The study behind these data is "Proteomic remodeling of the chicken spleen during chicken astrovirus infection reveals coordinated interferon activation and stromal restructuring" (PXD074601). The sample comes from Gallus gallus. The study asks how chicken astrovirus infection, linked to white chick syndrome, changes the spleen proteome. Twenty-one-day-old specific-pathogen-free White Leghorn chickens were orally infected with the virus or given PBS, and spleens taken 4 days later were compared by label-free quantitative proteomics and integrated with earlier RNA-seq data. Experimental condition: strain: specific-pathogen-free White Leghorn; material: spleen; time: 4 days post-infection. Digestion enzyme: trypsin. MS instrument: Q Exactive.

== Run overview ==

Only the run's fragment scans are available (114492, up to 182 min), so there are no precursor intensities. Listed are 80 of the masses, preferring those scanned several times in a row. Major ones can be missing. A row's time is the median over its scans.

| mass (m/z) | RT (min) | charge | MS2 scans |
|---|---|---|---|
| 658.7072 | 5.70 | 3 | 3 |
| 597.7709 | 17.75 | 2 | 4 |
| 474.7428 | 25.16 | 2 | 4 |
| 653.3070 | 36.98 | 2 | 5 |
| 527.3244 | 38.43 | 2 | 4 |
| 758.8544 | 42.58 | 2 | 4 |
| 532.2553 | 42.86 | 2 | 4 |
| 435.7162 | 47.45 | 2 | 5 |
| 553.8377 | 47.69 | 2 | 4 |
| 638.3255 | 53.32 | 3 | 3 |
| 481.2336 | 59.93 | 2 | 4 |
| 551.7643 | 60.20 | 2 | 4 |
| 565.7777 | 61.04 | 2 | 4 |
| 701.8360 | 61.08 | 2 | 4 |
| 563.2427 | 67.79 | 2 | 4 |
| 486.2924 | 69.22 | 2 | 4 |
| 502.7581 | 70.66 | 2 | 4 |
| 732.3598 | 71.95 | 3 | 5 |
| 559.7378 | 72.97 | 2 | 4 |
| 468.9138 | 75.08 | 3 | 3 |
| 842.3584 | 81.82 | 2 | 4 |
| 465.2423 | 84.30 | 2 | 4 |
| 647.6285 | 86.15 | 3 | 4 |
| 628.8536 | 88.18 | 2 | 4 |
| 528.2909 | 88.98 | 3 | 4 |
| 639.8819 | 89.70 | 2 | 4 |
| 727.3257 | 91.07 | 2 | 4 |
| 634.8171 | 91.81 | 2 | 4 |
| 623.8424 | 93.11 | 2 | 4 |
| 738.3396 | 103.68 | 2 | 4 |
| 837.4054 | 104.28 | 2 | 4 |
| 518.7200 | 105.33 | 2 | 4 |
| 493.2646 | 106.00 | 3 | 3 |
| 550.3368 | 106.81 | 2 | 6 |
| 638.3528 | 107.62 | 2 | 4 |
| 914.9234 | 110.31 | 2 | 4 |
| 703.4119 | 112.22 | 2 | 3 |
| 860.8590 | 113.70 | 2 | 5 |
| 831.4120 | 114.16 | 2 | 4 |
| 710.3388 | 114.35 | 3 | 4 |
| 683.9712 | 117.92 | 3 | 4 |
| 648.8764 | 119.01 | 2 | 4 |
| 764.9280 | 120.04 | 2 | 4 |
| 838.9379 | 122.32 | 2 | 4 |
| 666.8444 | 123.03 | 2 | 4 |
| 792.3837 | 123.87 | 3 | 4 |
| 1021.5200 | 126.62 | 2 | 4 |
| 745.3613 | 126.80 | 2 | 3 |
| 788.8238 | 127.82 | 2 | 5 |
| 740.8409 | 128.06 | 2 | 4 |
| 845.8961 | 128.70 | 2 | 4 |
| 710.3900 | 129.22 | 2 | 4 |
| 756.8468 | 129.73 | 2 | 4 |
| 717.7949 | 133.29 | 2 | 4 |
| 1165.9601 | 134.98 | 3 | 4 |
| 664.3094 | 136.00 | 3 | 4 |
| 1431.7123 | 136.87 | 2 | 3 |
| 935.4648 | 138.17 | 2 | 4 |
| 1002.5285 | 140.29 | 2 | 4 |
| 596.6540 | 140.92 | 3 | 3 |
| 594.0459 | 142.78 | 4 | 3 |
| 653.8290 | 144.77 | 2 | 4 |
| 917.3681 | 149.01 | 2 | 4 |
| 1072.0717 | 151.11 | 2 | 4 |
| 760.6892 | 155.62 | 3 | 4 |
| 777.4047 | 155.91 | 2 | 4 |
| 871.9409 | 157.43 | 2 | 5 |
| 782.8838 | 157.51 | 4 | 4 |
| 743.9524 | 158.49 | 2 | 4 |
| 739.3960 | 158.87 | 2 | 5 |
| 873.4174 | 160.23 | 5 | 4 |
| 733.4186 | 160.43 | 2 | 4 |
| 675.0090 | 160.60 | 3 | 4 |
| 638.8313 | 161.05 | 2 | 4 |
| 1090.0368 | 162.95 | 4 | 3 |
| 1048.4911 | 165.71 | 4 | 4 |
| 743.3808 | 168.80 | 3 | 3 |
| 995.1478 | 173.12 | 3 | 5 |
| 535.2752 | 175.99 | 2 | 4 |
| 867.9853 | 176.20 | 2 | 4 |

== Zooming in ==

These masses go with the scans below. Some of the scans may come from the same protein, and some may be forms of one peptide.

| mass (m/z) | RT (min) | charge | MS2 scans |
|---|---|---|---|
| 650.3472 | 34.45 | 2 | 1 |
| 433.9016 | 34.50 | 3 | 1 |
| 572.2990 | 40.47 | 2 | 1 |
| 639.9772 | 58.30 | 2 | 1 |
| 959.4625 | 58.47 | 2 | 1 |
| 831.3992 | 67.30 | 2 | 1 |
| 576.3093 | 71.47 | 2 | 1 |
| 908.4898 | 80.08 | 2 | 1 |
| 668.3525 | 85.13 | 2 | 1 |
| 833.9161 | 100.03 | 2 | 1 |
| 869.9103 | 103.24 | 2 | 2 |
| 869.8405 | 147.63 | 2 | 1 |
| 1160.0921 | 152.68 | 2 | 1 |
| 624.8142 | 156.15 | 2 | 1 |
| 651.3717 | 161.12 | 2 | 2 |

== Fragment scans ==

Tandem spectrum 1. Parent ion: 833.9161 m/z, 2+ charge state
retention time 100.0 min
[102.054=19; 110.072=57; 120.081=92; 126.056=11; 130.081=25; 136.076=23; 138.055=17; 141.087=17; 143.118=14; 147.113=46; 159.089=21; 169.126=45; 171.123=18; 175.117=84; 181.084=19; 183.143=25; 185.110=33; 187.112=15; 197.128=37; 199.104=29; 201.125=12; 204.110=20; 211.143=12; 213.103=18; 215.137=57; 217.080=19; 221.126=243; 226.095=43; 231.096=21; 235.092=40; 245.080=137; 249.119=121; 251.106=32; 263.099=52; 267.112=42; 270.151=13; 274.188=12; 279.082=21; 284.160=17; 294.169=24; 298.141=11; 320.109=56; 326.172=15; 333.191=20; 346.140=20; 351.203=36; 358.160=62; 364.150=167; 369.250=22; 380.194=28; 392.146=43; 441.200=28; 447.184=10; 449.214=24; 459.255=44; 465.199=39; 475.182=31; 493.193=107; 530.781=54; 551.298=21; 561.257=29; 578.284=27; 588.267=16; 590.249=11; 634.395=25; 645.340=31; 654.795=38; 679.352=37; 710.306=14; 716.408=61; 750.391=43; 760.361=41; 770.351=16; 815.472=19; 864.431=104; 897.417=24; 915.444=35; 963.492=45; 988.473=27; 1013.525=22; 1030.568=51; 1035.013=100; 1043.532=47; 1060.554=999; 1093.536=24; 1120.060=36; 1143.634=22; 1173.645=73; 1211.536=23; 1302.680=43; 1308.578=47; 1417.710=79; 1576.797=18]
Rank 1: TFDELPVNAQNYVR as its M+1 isotope
Chance of being right: 0.99
Next best: n/a
Source protein: Adenylosuccinate synthetase isozyme 2 (ADSS2, Q5ZJL5)
Assignments:
  102.054 imm E
  120.081 imm F
  136.076 imm Y
  175.117 y1
  197.128 internal PV
  211.143 internal LP
  221.126 a2
  249.119 b2
  274.188 y2
  346.140 b3-H2O
  358.160 internal DEL
  364.150 b3
  392.146 internal FDE
  465.199 a4
  475.182 b4-H2O
  493.193 b4
  530.781 y9 2+
  551.298 y4
  588.267 b5-H2O
  679.352 y5
  750.391 y6
  864.431 y7
  963.492 y8
  1043.532 y9-NH3
  1060.554 y9
  1173.645 y10
  1302.680 y11
  1417.710 y12

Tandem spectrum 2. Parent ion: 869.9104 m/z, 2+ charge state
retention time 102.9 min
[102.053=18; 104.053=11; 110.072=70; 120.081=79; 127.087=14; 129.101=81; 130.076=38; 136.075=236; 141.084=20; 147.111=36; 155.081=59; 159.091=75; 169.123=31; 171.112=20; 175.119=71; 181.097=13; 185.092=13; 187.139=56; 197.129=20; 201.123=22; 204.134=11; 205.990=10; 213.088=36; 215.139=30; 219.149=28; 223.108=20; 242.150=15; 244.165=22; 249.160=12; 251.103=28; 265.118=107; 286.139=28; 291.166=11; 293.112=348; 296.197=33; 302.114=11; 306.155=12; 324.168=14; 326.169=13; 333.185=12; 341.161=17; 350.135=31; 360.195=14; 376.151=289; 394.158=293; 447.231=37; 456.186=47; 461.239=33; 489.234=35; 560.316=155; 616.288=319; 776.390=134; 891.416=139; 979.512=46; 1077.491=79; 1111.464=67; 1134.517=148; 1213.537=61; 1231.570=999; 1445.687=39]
Rank 1: YETLPGWDTDISNAR as its M+1 isotope
Chance of being right: 0.99
Next best: n/a
Source protein: Adenylosuccinate synthetase isozyme 2 (ADSS2, Q5ZJL5)
Assignments:
  127.087 internal PG-CO
  136.075 imm Y
  155.081 internal PG
  159.091 imm W
  175.119 y1
  197.129 internal TL-H2O
  201.123 internal IS
  215.139 internal TL
  265.118 a2
  293.112 b2
  302.114 internal WD
  341.161 internal PGW
  360.195 y3
  376.151 b3-H2O
  394.158 b3
  447.231 y4
  456.186 internal PGWD
  489.234 b4-H2O
  560.316 y5
  616.288 y11 2+
  776.390 y7
  891.416 y8
  1077.491 y9
  1134.517 y10
  1231.570 y11
  1445.687 y13

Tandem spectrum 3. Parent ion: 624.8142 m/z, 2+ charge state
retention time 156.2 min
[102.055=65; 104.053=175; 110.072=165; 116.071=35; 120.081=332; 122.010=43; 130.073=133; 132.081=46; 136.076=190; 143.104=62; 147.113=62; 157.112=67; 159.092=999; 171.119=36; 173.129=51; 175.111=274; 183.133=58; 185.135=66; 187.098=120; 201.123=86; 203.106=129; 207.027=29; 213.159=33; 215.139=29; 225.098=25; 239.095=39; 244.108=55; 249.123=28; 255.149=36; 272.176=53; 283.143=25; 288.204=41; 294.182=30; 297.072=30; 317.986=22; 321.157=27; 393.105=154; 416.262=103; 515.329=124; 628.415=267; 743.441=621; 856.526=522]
Rank 1: C(mmts)GWLDLVQLR
Chance of being right: 0.99
Next best: n/a
Source protein: Adenylosuccinate synthetase isozyme 2 (ADSS2, Q5ZJL5)
Assignments:
  122.010 a1
  159.092 imm W
  207.027 b2
  213.159 internal LV
  244.108 internal GW
  288.204 y2
  393.105 b3
  416.262 y3
  515.329 y4
  628.415 y5
  743.441 y6
  856.526 y7

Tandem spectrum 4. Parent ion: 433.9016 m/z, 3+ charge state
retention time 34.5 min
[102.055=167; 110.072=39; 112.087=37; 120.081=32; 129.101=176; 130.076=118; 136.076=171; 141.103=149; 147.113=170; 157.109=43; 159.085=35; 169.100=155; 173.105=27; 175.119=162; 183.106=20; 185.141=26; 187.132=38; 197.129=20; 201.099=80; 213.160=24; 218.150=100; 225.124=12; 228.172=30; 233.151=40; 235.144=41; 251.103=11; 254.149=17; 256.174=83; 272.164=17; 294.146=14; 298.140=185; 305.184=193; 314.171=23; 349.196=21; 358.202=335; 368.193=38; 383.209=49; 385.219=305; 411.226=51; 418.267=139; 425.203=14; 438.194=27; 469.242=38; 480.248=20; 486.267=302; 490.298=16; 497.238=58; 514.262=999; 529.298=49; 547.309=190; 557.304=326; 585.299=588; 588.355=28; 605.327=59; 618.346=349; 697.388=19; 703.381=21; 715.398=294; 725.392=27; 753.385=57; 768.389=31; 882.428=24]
Rank 1: RVEEAPAELSAK
Chance of being right: 0.99
Next best: n/a
Source protein: Parathymosin (PTMS, A0A8V0ZME5)
Assignments:
  102.055 imm E
  112.087 imm R-NH3
  120.081 b2-NH3 2+
  129.101 y1-H2O
  147.113 y1
  218.150 y2
  256.174 b2
  298.140 internal EAP
  305.184 y3
  314.171 internal AEL
  349.196 y7-H2O 2+
  358.202 y7 2+
  368.193 b3-NH3
  385.219 b3
  411.226 internal PAEL
  418.267 y4
  486.267 a4
  497.238 b4-NH3
  514.262 b4
  529.298 y5-H2O
  547.309 y5
  557.304 a5
  585.299 b5
  618.346 y6
  697.388 y7-H2O
  715.398 y7
  725.392 a7
  753.385 b7
  882.428 b8

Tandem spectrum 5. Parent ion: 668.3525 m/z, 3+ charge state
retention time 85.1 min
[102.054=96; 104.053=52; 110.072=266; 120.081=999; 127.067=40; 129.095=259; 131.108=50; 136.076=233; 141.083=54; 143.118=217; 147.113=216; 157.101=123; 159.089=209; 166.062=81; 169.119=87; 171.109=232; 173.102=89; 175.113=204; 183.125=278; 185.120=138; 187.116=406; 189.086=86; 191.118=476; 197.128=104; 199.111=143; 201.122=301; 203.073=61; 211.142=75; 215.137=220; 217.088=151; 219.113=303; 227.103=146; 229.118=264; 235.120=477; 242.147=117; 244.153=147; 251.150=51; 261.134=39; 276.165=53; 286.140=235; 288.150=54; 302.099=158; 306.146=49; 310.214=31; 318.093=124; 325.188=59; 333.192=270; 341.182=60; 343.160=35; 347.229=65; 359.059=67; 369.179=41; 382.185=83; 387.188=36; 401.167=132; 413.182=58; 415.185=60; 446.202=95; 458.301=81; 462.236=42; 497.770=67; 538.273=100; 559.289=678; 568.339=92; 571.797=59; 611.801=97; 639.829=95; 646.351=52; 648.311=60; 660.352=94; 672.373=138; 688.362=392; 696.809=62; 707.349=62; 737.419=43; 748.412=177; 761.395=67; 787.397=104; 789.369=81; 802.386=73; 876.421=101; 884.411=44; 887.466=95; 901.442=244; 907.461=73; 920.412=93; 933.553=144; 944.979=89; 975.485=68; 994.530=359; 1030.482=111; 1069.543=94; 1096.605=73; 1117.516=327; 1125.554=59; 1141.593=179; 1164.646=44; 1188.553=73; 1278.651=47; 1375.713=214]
Rank 1: LDGEVIPHFPANHEVLSK as its M+1 isotope
Chance of being right: 0.99
Next best: n/a
Source protein: Adenylosuccinate synthetase isozyme 2 (ADSS2, Q5ZJL5)
Assignments:
  102.054 imm E
  110.072 imm H
  120.081 imm F
  147.113 y1
  201.122 a2
  215.137 y4-NH3 2+
  229.118 b2
  286.140 b3
  302.099 internal DGE
  310.214 internal VIP
  347.229 y3
  382.185 internal PHF
  387.188 a4
  401.167 internal DGEV
  415.185 b4
  497.770 y9 2+
  639.829 y11 2+
  648.311 internal PANHEV
  688.362 y12 2+
  887.466 y16 2+
  944.979 y17 2+
  994.530 y9
  1141.593 y10
  1278.651 y11
  1375.713 y12

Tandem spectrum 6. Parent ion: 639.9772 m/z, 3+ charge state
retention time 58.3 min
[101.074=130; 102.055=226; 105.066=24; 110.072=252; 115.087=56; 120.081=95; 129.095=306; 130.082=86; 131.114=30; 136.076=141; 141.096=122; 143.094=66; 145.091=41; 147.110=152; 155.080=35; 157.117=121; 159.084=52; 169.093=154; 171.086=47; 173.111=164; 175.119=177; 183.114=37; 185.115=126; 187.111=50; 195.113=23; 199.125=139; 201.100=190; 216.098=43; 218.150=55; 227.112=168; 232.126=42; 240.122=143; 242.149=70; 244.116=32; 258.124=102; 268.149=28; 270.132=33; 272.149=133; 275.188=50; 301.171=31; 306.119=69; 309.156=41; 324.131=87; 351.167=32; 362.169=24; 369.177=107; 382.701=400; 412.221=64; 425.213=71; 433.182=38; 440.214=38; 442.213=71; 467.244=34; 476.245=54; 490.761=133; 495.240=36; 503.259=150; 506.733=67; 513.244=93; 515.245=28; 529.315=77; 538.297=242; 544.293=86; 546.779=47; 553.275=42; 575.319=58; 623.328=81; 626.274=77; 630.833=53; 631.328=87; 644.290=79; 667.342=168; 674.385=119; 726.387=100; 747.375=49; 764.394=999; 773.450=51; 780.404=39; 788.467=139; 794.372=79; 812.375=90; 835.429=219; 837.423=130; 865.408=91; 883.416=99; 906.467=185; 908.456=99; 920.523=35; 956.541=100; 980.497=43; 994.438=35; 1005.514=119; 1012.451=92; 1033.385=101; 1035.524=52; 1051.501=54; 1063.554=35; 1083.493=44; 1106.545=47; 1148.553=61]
Rank 1: EKQEEPAAEAAPELSYR
Chance of being right: 0.99
Next best: n/a
Source protein: H/ACA ribonucleoprotein complex subunit 2 (NHP2, A0A8V0YDL2)
Assignments:
  102.055 a1
  136.076 imm Y
  175.119 y1
  258.124 b4 2+
  362.169 b6-H2O 2+
  369.177 b3-NH3
  382.701 y6 2+
  425.213 y3
  440.214 internal PAAEA
  442.213 b8 2+
  506.733 b9 2+
  515.245 b4
  538.297 y4
  626.274 b5-H2O
  644.290 b5
  667.342 y5
  747.375 y6-NH3
  764.394 y6
  794.372 b7-H2O
  812.375 b7
  835.429 y7
  865.408 b8-H2O
  883.416 b8
  906.467 y8
  994.438 b9-H2O
  1012.451 b9
  1083.493 b10
  1106.545 y10

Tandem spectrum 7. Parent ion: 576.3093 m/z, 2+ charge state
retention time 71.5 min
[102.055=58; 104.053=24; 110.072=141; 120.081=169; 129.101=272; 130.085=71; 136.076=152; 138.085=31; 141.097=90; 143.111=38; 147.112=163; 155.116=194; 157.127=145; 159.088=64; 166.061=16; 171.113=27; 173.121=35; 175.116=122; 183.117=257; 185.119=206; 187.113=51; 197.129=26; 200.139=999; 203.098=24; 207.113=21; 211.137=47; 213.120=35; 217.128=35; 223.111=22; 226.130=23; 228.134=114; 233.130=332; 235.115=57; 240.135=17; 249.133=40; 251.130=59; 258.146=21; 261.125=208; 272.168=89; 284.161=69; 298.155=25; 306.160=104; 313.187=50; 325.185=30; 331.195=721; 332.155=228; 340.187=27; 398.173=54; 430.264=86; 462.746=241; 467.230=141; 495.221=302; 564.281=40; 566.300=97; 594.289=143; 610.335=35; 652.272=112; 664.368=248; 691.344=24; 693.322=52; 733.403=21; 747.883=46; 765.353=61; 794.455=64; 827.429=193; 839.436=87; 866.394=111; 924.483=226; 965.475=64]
Rank 1: NLPYAYVPSK
Chance of being right: 0.99
Next best: n/a
Source protein: H/ACA ribonucleoprotein complex subunit 2 (NHP2, A0A8V0YDL2)
Assignments:
  129.101 y1-H2O
  130.085 y1-NH3
  136.076 imm Y
  147.112 y1
  197.129 internal VP
  200.139 a2
  228.134 b2
  233.130 internal PY-CO
  261.125 internal PY
  284.161 internal VPS
  313.187 y3-H2O
  325.185 b3
  331.195 y3
  398.173 internal YAY
  430.264 y4
  462.746 y8 2+
  495.221 internal PYAY
  594.289 internal PYAYV
  664.368 y6
  691.344 internal PYAYVP
  827.429 y7
  924.483 y8

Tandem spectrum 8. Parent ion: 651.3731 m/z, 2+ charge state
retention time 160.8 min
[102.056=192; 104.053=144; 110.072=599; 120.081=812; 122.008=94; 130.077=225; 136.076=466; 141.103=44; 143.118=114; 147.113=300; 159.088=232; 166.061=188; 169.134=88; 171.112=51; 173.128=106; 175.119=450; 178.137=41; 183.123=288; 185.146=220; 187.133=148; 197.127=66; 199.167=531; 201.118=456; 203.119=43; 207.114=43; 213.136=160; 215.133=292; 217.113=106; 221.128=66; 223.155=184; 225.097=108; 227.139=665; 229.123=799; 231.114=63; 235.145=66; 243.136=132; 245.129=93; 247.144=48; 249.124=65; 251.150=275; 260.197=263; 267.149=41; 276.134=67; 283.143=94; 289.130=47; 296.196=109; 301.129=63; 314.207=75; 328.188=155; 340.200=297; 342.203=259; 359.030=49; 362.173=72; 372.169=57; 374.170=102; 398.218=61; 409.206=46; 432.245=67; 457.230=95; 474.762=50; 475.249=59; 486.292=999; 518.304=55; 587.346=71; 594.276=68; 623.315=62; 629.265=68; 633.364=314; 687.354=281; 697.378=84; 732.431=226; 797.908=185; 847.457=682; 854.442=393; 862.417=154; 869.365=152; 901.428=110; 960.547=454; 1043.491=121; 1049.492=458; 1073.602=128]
Rank 1: LDILDVFPEIK
Chance of being right: 0.99
Next best: n/a
Source protein: Adenylosuccinate synthetase isozyme 2 (ADSS2, Q5ZJL5)
Assignments:
  102.056 imm E
  120.081 imm F
  147.113 y1
  260.197 y2
  314.207 a3
  328.188 internal LDV
  342.203 b3
  362.173 internal DVF
  374.170 internal FPE
  457.230 internal DILD
  486.292 y4
  633.364 y5
  732.431 y6
  847.457 y7
  960.547 y8

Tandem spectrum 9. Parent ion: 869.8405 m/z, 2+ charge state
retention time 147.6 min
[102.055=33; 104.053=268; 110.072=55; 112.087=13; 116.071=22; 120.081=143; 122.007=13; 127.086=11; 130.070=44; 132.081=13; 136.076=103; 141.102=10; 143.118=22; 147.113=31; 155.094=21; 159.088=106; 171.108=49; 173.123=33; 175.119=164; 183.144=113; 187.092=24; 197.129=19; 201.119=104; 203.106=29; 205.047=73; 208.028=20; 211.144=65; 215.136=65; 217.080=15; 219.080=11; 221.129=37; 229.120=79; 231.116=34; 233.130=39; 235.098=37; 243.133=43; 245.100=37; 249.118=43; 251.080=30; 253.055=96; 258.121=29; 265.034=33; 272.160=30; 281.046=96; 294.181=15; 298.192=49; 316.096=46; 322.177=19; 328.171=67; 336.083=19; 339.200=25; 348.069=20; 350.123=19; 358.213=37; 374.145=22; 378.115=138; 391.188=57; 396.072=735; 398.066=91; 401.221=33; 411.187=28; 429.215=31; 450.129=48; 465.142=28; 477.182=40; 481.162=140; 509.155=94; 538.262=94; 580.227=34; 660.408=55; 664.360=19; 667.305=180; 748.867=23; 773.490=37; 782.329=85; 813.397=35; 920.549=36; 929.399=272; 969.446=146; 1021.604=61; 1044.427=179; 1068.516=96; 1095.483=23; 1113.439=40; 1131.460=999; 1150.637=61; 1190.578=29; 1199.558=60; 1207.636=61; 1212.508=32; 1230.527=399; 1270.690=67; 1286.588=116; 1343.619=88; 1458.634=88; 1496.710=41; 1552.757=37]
Rank 1: MC(mmts)DLVSDFDEFSER
Chance of being right: 0.99
Next best: n/a
Source protein: Adenylosuccinate synthetase isozyme 2 (ADSS2, Q5ZJL5)
Assignments:
  102.055 imm E
  104.053 imm M
  112.087 imm R-NH3
  120.081 imm F
  175.119 y1
  217.080 internal SE
  229.120 internal DL
  281.046 b2
  378.115 internal C(mmts)DL
  396.072 b3
  477.182 internal C(mmts)DLV
  481.162 a4
  509.155 b4
  538.262 y4
  667.305 y5
  782.329 y6
  929.399 y7
  1044.427 y8
  1113.439 y9-H2O
  1131.460 y9
  1212.508 y10-H2O
  1230.527 y10
  1343.619 y11
  1458.634 y12

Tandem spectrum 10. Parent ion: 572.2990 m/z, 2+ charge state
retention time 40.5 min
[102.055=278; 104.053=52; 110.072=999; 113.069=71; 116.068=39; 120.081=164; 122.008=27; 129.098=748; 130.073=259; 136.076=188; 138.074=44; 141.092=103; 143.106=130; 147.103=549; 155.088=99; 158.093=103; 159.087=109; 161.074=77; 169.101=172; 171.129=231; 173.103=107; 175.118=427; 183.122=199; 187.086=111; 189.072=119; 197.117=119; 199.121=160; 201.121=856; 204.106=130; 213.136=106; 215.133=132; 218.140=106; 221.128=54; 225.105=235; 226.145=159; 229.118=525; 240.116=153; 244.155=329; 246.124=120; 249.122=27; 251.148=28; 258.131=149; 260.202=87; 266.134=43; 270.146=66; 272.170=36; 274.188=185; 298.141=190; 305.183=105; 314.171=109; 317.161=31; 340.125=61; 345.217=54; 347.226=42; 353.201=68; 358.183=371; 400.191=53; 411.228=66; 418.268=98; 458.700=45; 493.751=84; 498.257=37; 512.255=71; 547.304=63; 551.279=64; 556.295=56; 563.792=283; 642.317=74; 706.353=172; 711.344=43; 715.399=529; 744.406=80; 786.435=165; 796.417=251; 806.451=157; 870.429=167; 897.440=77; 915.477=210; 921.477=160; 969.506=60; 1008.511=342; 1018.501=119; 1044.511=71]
Relative to scan 4, this peptide measures about 156.10 Da lighter. Shared peaks include scan 4's y3, y4, y5 and y7. Shifted by that mass: that scan's b3 to 229.118 (b2 here).
Rank 1: VEEAPAELSAK
Chance of being right: 0.99
Next best: n/a
Source protein: Parathymosin (PTMS, A0A8V0ZME5)
Assignments:
  102.055 imm E
  201.121 a2
  229.118 b2
  298.141 internal EAP
  305.183 y3
  314.171 internal AEL
  418.268 y4
  498.257 internal PAELS
  547.304 y5
  563.792 parent-NH3 2+
  715.399 y7
  786.435 y8
  915.477 y9
  1044.511 y10

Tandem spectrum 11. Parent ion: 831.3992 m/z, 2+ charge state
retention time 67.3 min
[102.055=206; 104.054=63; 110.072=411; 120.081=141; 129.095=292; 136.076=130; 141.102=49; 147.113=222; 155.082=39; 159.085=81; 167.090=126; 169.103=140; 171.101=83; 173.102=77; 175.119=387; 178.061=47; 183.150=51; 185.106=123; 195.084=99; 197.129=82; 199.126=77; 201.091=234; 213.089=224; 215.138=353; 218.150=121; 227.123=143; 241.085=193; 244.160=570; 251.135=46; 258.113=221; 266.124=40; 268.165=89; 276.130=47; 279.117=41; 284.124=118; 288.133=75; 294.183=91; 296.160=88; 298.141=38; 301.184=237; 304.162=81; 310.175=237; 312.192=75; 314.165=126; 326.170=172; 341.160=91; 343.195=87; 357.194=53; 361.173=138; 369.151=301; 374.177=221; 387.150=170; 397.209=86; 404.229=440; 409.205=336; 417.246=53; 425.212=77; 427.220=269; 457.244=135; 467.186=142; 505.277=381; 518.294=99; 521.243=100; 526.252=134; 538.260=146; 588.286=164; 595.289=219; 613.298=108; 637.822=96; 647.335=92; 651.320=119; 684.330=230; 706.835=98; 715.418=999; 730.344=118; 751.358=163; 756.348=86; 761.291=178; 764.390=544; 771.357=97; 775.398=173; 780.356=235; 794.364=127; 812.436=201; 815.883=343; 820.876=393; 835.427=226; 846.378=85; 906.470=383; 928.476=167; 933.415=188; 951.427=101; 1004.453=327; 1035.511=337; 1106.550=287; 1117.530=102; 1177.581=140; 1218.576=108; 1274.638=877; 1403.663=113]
Rank 1: QEEPAAEAAPELSYR as its M+1 isotope
Chance of being right: 0.99
Next best: n/a
Source protein: H/ACA ribonucleoprotein complex subunit 2 (NHP2, A0A8V0YDL2)
Assignments:
  102.055 imm E
  136.076 imm Y
  175.119 y1
  241.085 b2-NH3
  258.113 b2
  298.141 internal EPA
  387.150 b3
  425.212 y3
  427.220 internal PELS
  637.822 y12 2+
  764.390 y6
  835.427 y7
  906.470 y8
  1035.511 y9
  1106.550 y10
  1177.581 y11
  1218.576 b12-H2O
  1274.638 y12
  1403.663 y13

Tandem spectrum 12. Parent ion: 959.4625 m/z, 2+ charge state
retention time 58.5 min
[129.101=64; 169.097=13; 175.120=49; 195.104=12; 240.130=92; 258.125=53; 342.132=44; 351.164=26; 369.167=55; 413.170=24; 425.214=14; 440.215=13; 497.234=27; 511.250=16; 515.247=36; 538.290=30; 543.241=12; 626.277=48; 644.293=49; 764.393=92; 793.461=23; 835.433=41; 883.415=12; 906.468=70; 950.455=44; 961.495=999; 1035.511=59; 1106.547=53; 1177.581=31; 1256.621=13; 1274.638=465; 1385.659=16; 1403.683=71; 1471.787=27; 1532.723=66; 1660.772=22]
The same neutral mass as scan 6, in a different charge state and at about the same time. The peaks in common include scan 6's b5, b8, y1, y3, y6, y7, y8 and y10.
Rank 1: EKQEEPAAEAAPELSYR
Chance of being right: 0.99
Next best: n/a
Source protein: H/ACA ribonucleoprotein complex subunit 2 (NHP2, A0A8V0YDL2)
Assignments:
  169.097 internal PA
  175.120 y1
  425.214 y3
  440.215 internal PAAEA
  497.234 b4-H2O
  511.250 internal PAAEAA
  515.247 b4
  626.277 b5-H2O
  644.293 b5
  764.393 y6
  835.433 y7
  883.415 b8
  906.468 y8
  950.455 parent-H2O 2+
  1035.511 y9
  1106.547 y10
  1177.581 y11
  1256.621 y12-H2O
  1274.638 y12
  1385.659 y13-H2O
  1403.683 y13
  1532.723 y14
  1660.772 y15

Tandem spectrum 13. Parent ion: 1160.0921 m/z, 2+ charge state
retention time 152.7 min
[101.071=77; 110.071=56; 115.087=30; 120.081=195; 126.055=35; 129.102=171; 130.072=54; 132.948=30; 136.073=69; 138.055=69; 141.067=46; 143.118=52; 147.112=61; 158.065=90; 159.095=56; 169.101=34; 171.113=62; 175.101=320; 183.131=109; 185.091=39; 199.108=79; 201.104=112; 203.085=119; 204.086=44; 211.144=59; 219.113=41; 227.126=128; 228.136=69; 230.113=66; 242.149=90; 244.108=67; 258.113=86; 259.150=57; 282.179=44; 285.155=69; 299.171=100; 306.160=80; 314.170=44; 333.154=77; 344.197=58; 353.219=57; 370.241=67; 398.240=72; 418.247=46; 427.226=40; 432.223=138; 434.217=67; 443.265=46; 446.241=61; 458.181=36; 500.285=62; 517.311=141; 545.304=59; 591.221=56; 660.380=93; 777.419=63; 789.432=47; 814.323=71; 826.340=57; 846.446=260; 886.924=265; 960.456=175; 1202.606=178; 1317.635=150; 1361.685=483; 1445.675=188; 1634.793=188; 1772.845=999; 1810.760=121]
Rank 1: VGIGAFPTEQDNEIGELLQMR as its M+2 isotope
Chance of being right: 0.90
Next best: n/a
Source protein: Adenylosuccinate synthetase isozyme 2 (ADSS2, Q5ZJL5)
Assignments:
  101.071 imm Q
  120.081 imm F
  129.102 a2
  228.136 internal GIG
  242.149 internal IGA
  299.171 internal GIGA
  306.160 y2
  370.241 a5
  398.240 b5
  434.217 y3
  517.311 a6
  545.304 b6
  660.380 y5
  789.432 y6
  846.446 y7
  886.924 y15 2+
  960.456 y16 2+
  1202.606 y10
  1317.635 y11
  1772.845 y15

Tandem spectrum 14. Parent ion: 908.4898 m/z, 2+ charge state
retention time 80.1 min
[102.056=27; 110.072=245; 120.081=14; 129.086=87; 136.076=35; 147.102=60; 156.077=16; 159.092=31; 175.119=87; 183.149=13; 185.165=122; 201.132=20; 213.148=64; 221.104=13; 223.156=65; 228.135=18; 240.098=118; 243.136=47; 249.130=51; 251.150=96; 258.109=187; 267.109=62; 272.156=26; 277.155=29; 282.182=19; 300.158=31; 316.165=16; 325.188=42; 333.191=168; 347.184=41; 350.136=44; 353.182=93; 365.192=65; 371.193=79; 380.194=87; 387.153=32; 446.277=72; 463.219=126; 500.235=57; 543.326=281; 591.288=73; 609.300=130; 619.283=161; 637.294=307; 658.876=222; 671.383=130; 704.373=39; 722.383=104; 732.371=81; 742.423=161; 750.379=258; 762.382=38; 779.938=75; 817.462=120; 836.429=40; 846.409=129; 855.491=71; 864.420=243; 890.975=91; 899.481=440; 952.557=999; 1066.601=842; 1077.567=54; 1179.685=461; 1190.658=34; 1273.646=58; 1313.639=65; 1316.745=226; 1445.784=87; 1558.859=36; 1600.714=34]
Rank 1: EQLEHLNPIAQPLASR
Chance of being right: 0.99
Next best: n/a
Source protein: H/ACA ribonucleoprotein complex subunit 2 (NHP2, A0A8V0YDL2)
Assignments:
  102.056 a1
  110.072 imm H
  175.119 y1
  223.156 internal HL-CO
  228.135 internal LN
  240.098 b2-H2O
  243.136 internal LE
  251.150 internal HL
  258.109 b2
  267.109 internal EH
  282.182 internal PIA
  316.165 y3-NH3
  325.188 internal LNP
  333.191 y3
  353.182 b3-H2O
  365.192 internal HLN
  371.193 b3
  380.194 internal LEH
  446.277 y4
  500.235 b4
  543.326 y5
  609.300 a5
  619.283 b5-H2O
  637.294 b5
  658.876 y12 2+
  671.383 y6
  722.383 a6
  732.371 b6-H2O
  742.423 y7
  750.379 b6
  779.938 y14 2+
  836.429 a7
  846.409 b7-H2O
  864.420 b7
  899.481 parent-H2O 2+
  952.557 y9
  1066.601 y10
  1179.685 y11
  1273.646 b11
  1316.745 y12
  1445.784 y13
  1558.859 y14

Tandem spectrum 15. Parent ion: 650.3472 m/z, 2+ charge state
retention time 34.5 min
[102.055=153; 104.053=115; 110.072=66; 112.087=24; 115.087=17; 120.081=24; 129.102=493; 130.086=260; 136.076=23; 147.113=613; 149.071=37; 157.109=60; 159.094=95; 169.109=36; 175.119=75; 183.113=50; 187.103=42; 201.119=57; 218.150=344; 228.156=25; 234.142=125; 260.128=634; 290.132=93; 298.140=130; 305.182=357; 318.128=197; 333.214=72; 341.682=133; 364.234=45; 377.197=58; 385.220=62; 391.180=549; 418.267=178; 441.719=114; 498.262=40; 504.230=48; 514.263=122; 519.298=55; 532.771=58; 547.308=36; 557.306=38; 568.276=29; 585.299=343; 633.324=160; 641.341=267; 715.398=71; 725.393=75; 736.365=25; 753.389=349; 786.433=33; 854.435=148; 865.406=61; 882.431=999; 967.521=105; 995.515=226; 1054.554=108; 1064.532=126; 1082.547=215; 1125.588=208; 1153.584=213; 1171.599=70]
Same neutral mass as scan 4, at another charge and at about the same time. Recurring here: scan 4's b7, b8, y1, y2, y3, y4, y5 and y7.
Rank 1: RVEEAPAELSAK
Chance of being right: 0.99
Next best: n/a
Source protein: Parathymosin (PTMS, A0A8V0ZME5)
Assignments:
  102.055 imm E
  112.087 imm R-NH3
  129.102 y1-H2O
  130.086 y1-NH3
  147.113 y1
  218.150 y2
  298.140 internal EAP
  305.182 y3
  341.682 b6 2+
  377.197 b7 2+
  385.220 b3
  418.267 y4
  441.719 b8 2+
  498.262 b9 2+
  514.263 b4
  532.771 b10-H2O 2+
  547.308 y5
  557.306 a5
  568.276 b5-NH3
  585.299 b5
  641.341 parent-H2O 2+
  715.398 y7
  725.393 a7
  736.365 b7-NH3
  753.389 b7
  786.433 y8
  854.435 a8
  865.406 b8-NH3
  882.431 b8
  967.521 a9
  995.515 b9
  1054.554 a10
  1064.532 b10-H2O
  1082.547 b10
  1125.588 y11-H2O
  1153.584 b11

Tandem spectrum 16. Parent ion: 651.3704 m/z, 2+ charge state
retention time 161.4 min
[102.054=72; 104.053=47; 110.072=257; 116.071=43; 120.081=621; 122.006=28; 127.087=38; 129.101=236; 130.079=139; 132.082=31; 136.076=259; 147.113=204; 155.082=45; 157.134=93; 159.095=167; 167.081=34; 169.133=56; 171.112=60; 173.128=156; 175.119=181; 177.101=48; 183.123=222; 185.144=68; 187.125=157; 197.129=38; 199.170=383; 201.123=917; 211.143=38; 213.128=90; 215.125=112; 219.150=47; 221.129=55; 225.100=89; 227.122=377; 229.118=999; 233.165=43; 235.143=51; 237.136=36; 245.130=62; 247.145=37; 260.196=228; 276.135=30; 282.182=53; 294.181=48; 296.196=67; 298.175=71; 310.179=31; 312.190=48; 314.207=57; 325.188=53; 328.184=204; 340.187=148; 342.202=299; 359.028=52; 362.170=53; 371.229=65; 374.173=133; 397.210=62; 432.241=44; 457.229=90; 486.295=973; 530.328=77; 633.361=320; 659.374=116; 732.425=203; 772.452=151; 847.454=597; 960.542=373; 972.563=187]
The same precursor as scan 8. Recurring here: scan 8's b3, y1, y2, y4, y5, y6, y7 and y8.
Rank 1: LDILDVFPEIK
Chance of being right: 0.99
Next best: n/a
Source protein: Adenylosuccinate synthetase isozyme 2 (ADSS2, Q5ZJL5)
Assignments:
  102.054 imm E
  120.081 imm F
  129.101 y1-H2O
  147.113 y1
  201.123 a2
  219.150 internal VF-CO
  229.118 b2
  245.130 internal FP
  247.145 internal VF
  260.196 y2
  314.207 a3
  328.184 internal LDV
  340.187 internal PEI
  342.202 b3
  362.170 internal DVF
  371.229 y3-H2O
  374.173 internal FPE
  457.229 internal DILD
  486.295 y4
  633.361 y5
  732.425 y6
  847.454 y7
  960.542 y8

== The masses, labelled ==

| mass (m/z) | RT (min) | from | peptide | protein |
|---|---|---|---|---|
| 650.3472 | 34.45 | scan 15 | RVEEAPAELSAK | PTMS |
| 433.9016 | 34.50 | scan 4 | RVEEAPAELSAK | PTMS |
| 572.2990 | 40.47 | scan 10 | VEEAPAELSAK | PTMS |
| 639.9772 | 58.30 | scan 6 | EKQEEPAAEAAPELSYR | NHP2 |
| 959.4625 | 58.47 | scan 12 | EKQEEPAAEAAPELSYR | NHP2 |
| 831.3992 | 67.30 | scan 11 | QEEPAAEAAPELSYR as its M+1 isotope | NHP2 |
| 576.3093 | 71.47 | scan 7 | NLPYAYVPSK | NHP2 |
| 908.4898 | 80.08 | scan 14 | EQLEHLNPIAQPLASR | NHP2 |
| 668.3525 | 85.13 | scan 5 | LDGEVIPHFPANHEVLSK as its M+1 isotope | ADSS2 |
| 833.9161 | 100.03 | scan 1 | TFDELPVNAQNYVR as its M+1 isotope | ADSS2 |
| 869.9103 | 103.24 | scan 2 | YETLPGWDTDISNAR as its M+1 isotope | ADSS2 |
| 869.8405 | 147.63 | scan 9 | MC(mmts)DLVSDFDEFSER | ADSS2 |
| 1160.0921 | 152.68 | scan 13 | VGIGAFPTEQDNEIGELLQMR as its M+2 isotope | ADSS2 |
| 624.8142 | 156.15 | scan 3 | C(mmts)GWLDLVQLR | ADSS2 |
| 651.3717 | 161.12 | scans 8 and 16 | LDILDVFPEIK | ADSS2 |

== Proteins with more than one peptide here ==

- Scans 1, 2, 3, 5, 8, 9, 13 and 16: 7 peptides of Adenylosuccinate synthetase isozyme 2 (ADSS2, Q5ZJL5). These scans cover residues 176-189, 299-319, 333-342, 358-368, 375-392 and 397-425 of its 451 residues.
- Scans 4, 10 and 15: 2 peptides of Parathymosin (PTMS, A0A8V0ZME5). These scans cover residues 5-16 of its 170 residues.
- Scans 6, 7, 11, 12 and 14: 4 peptides of H/ACA ribonucleoprotein complex subunit 2 (NHP2, A0A8V0YDL2). These scans cover residues 4-36 and 97-106 of its 250 residues.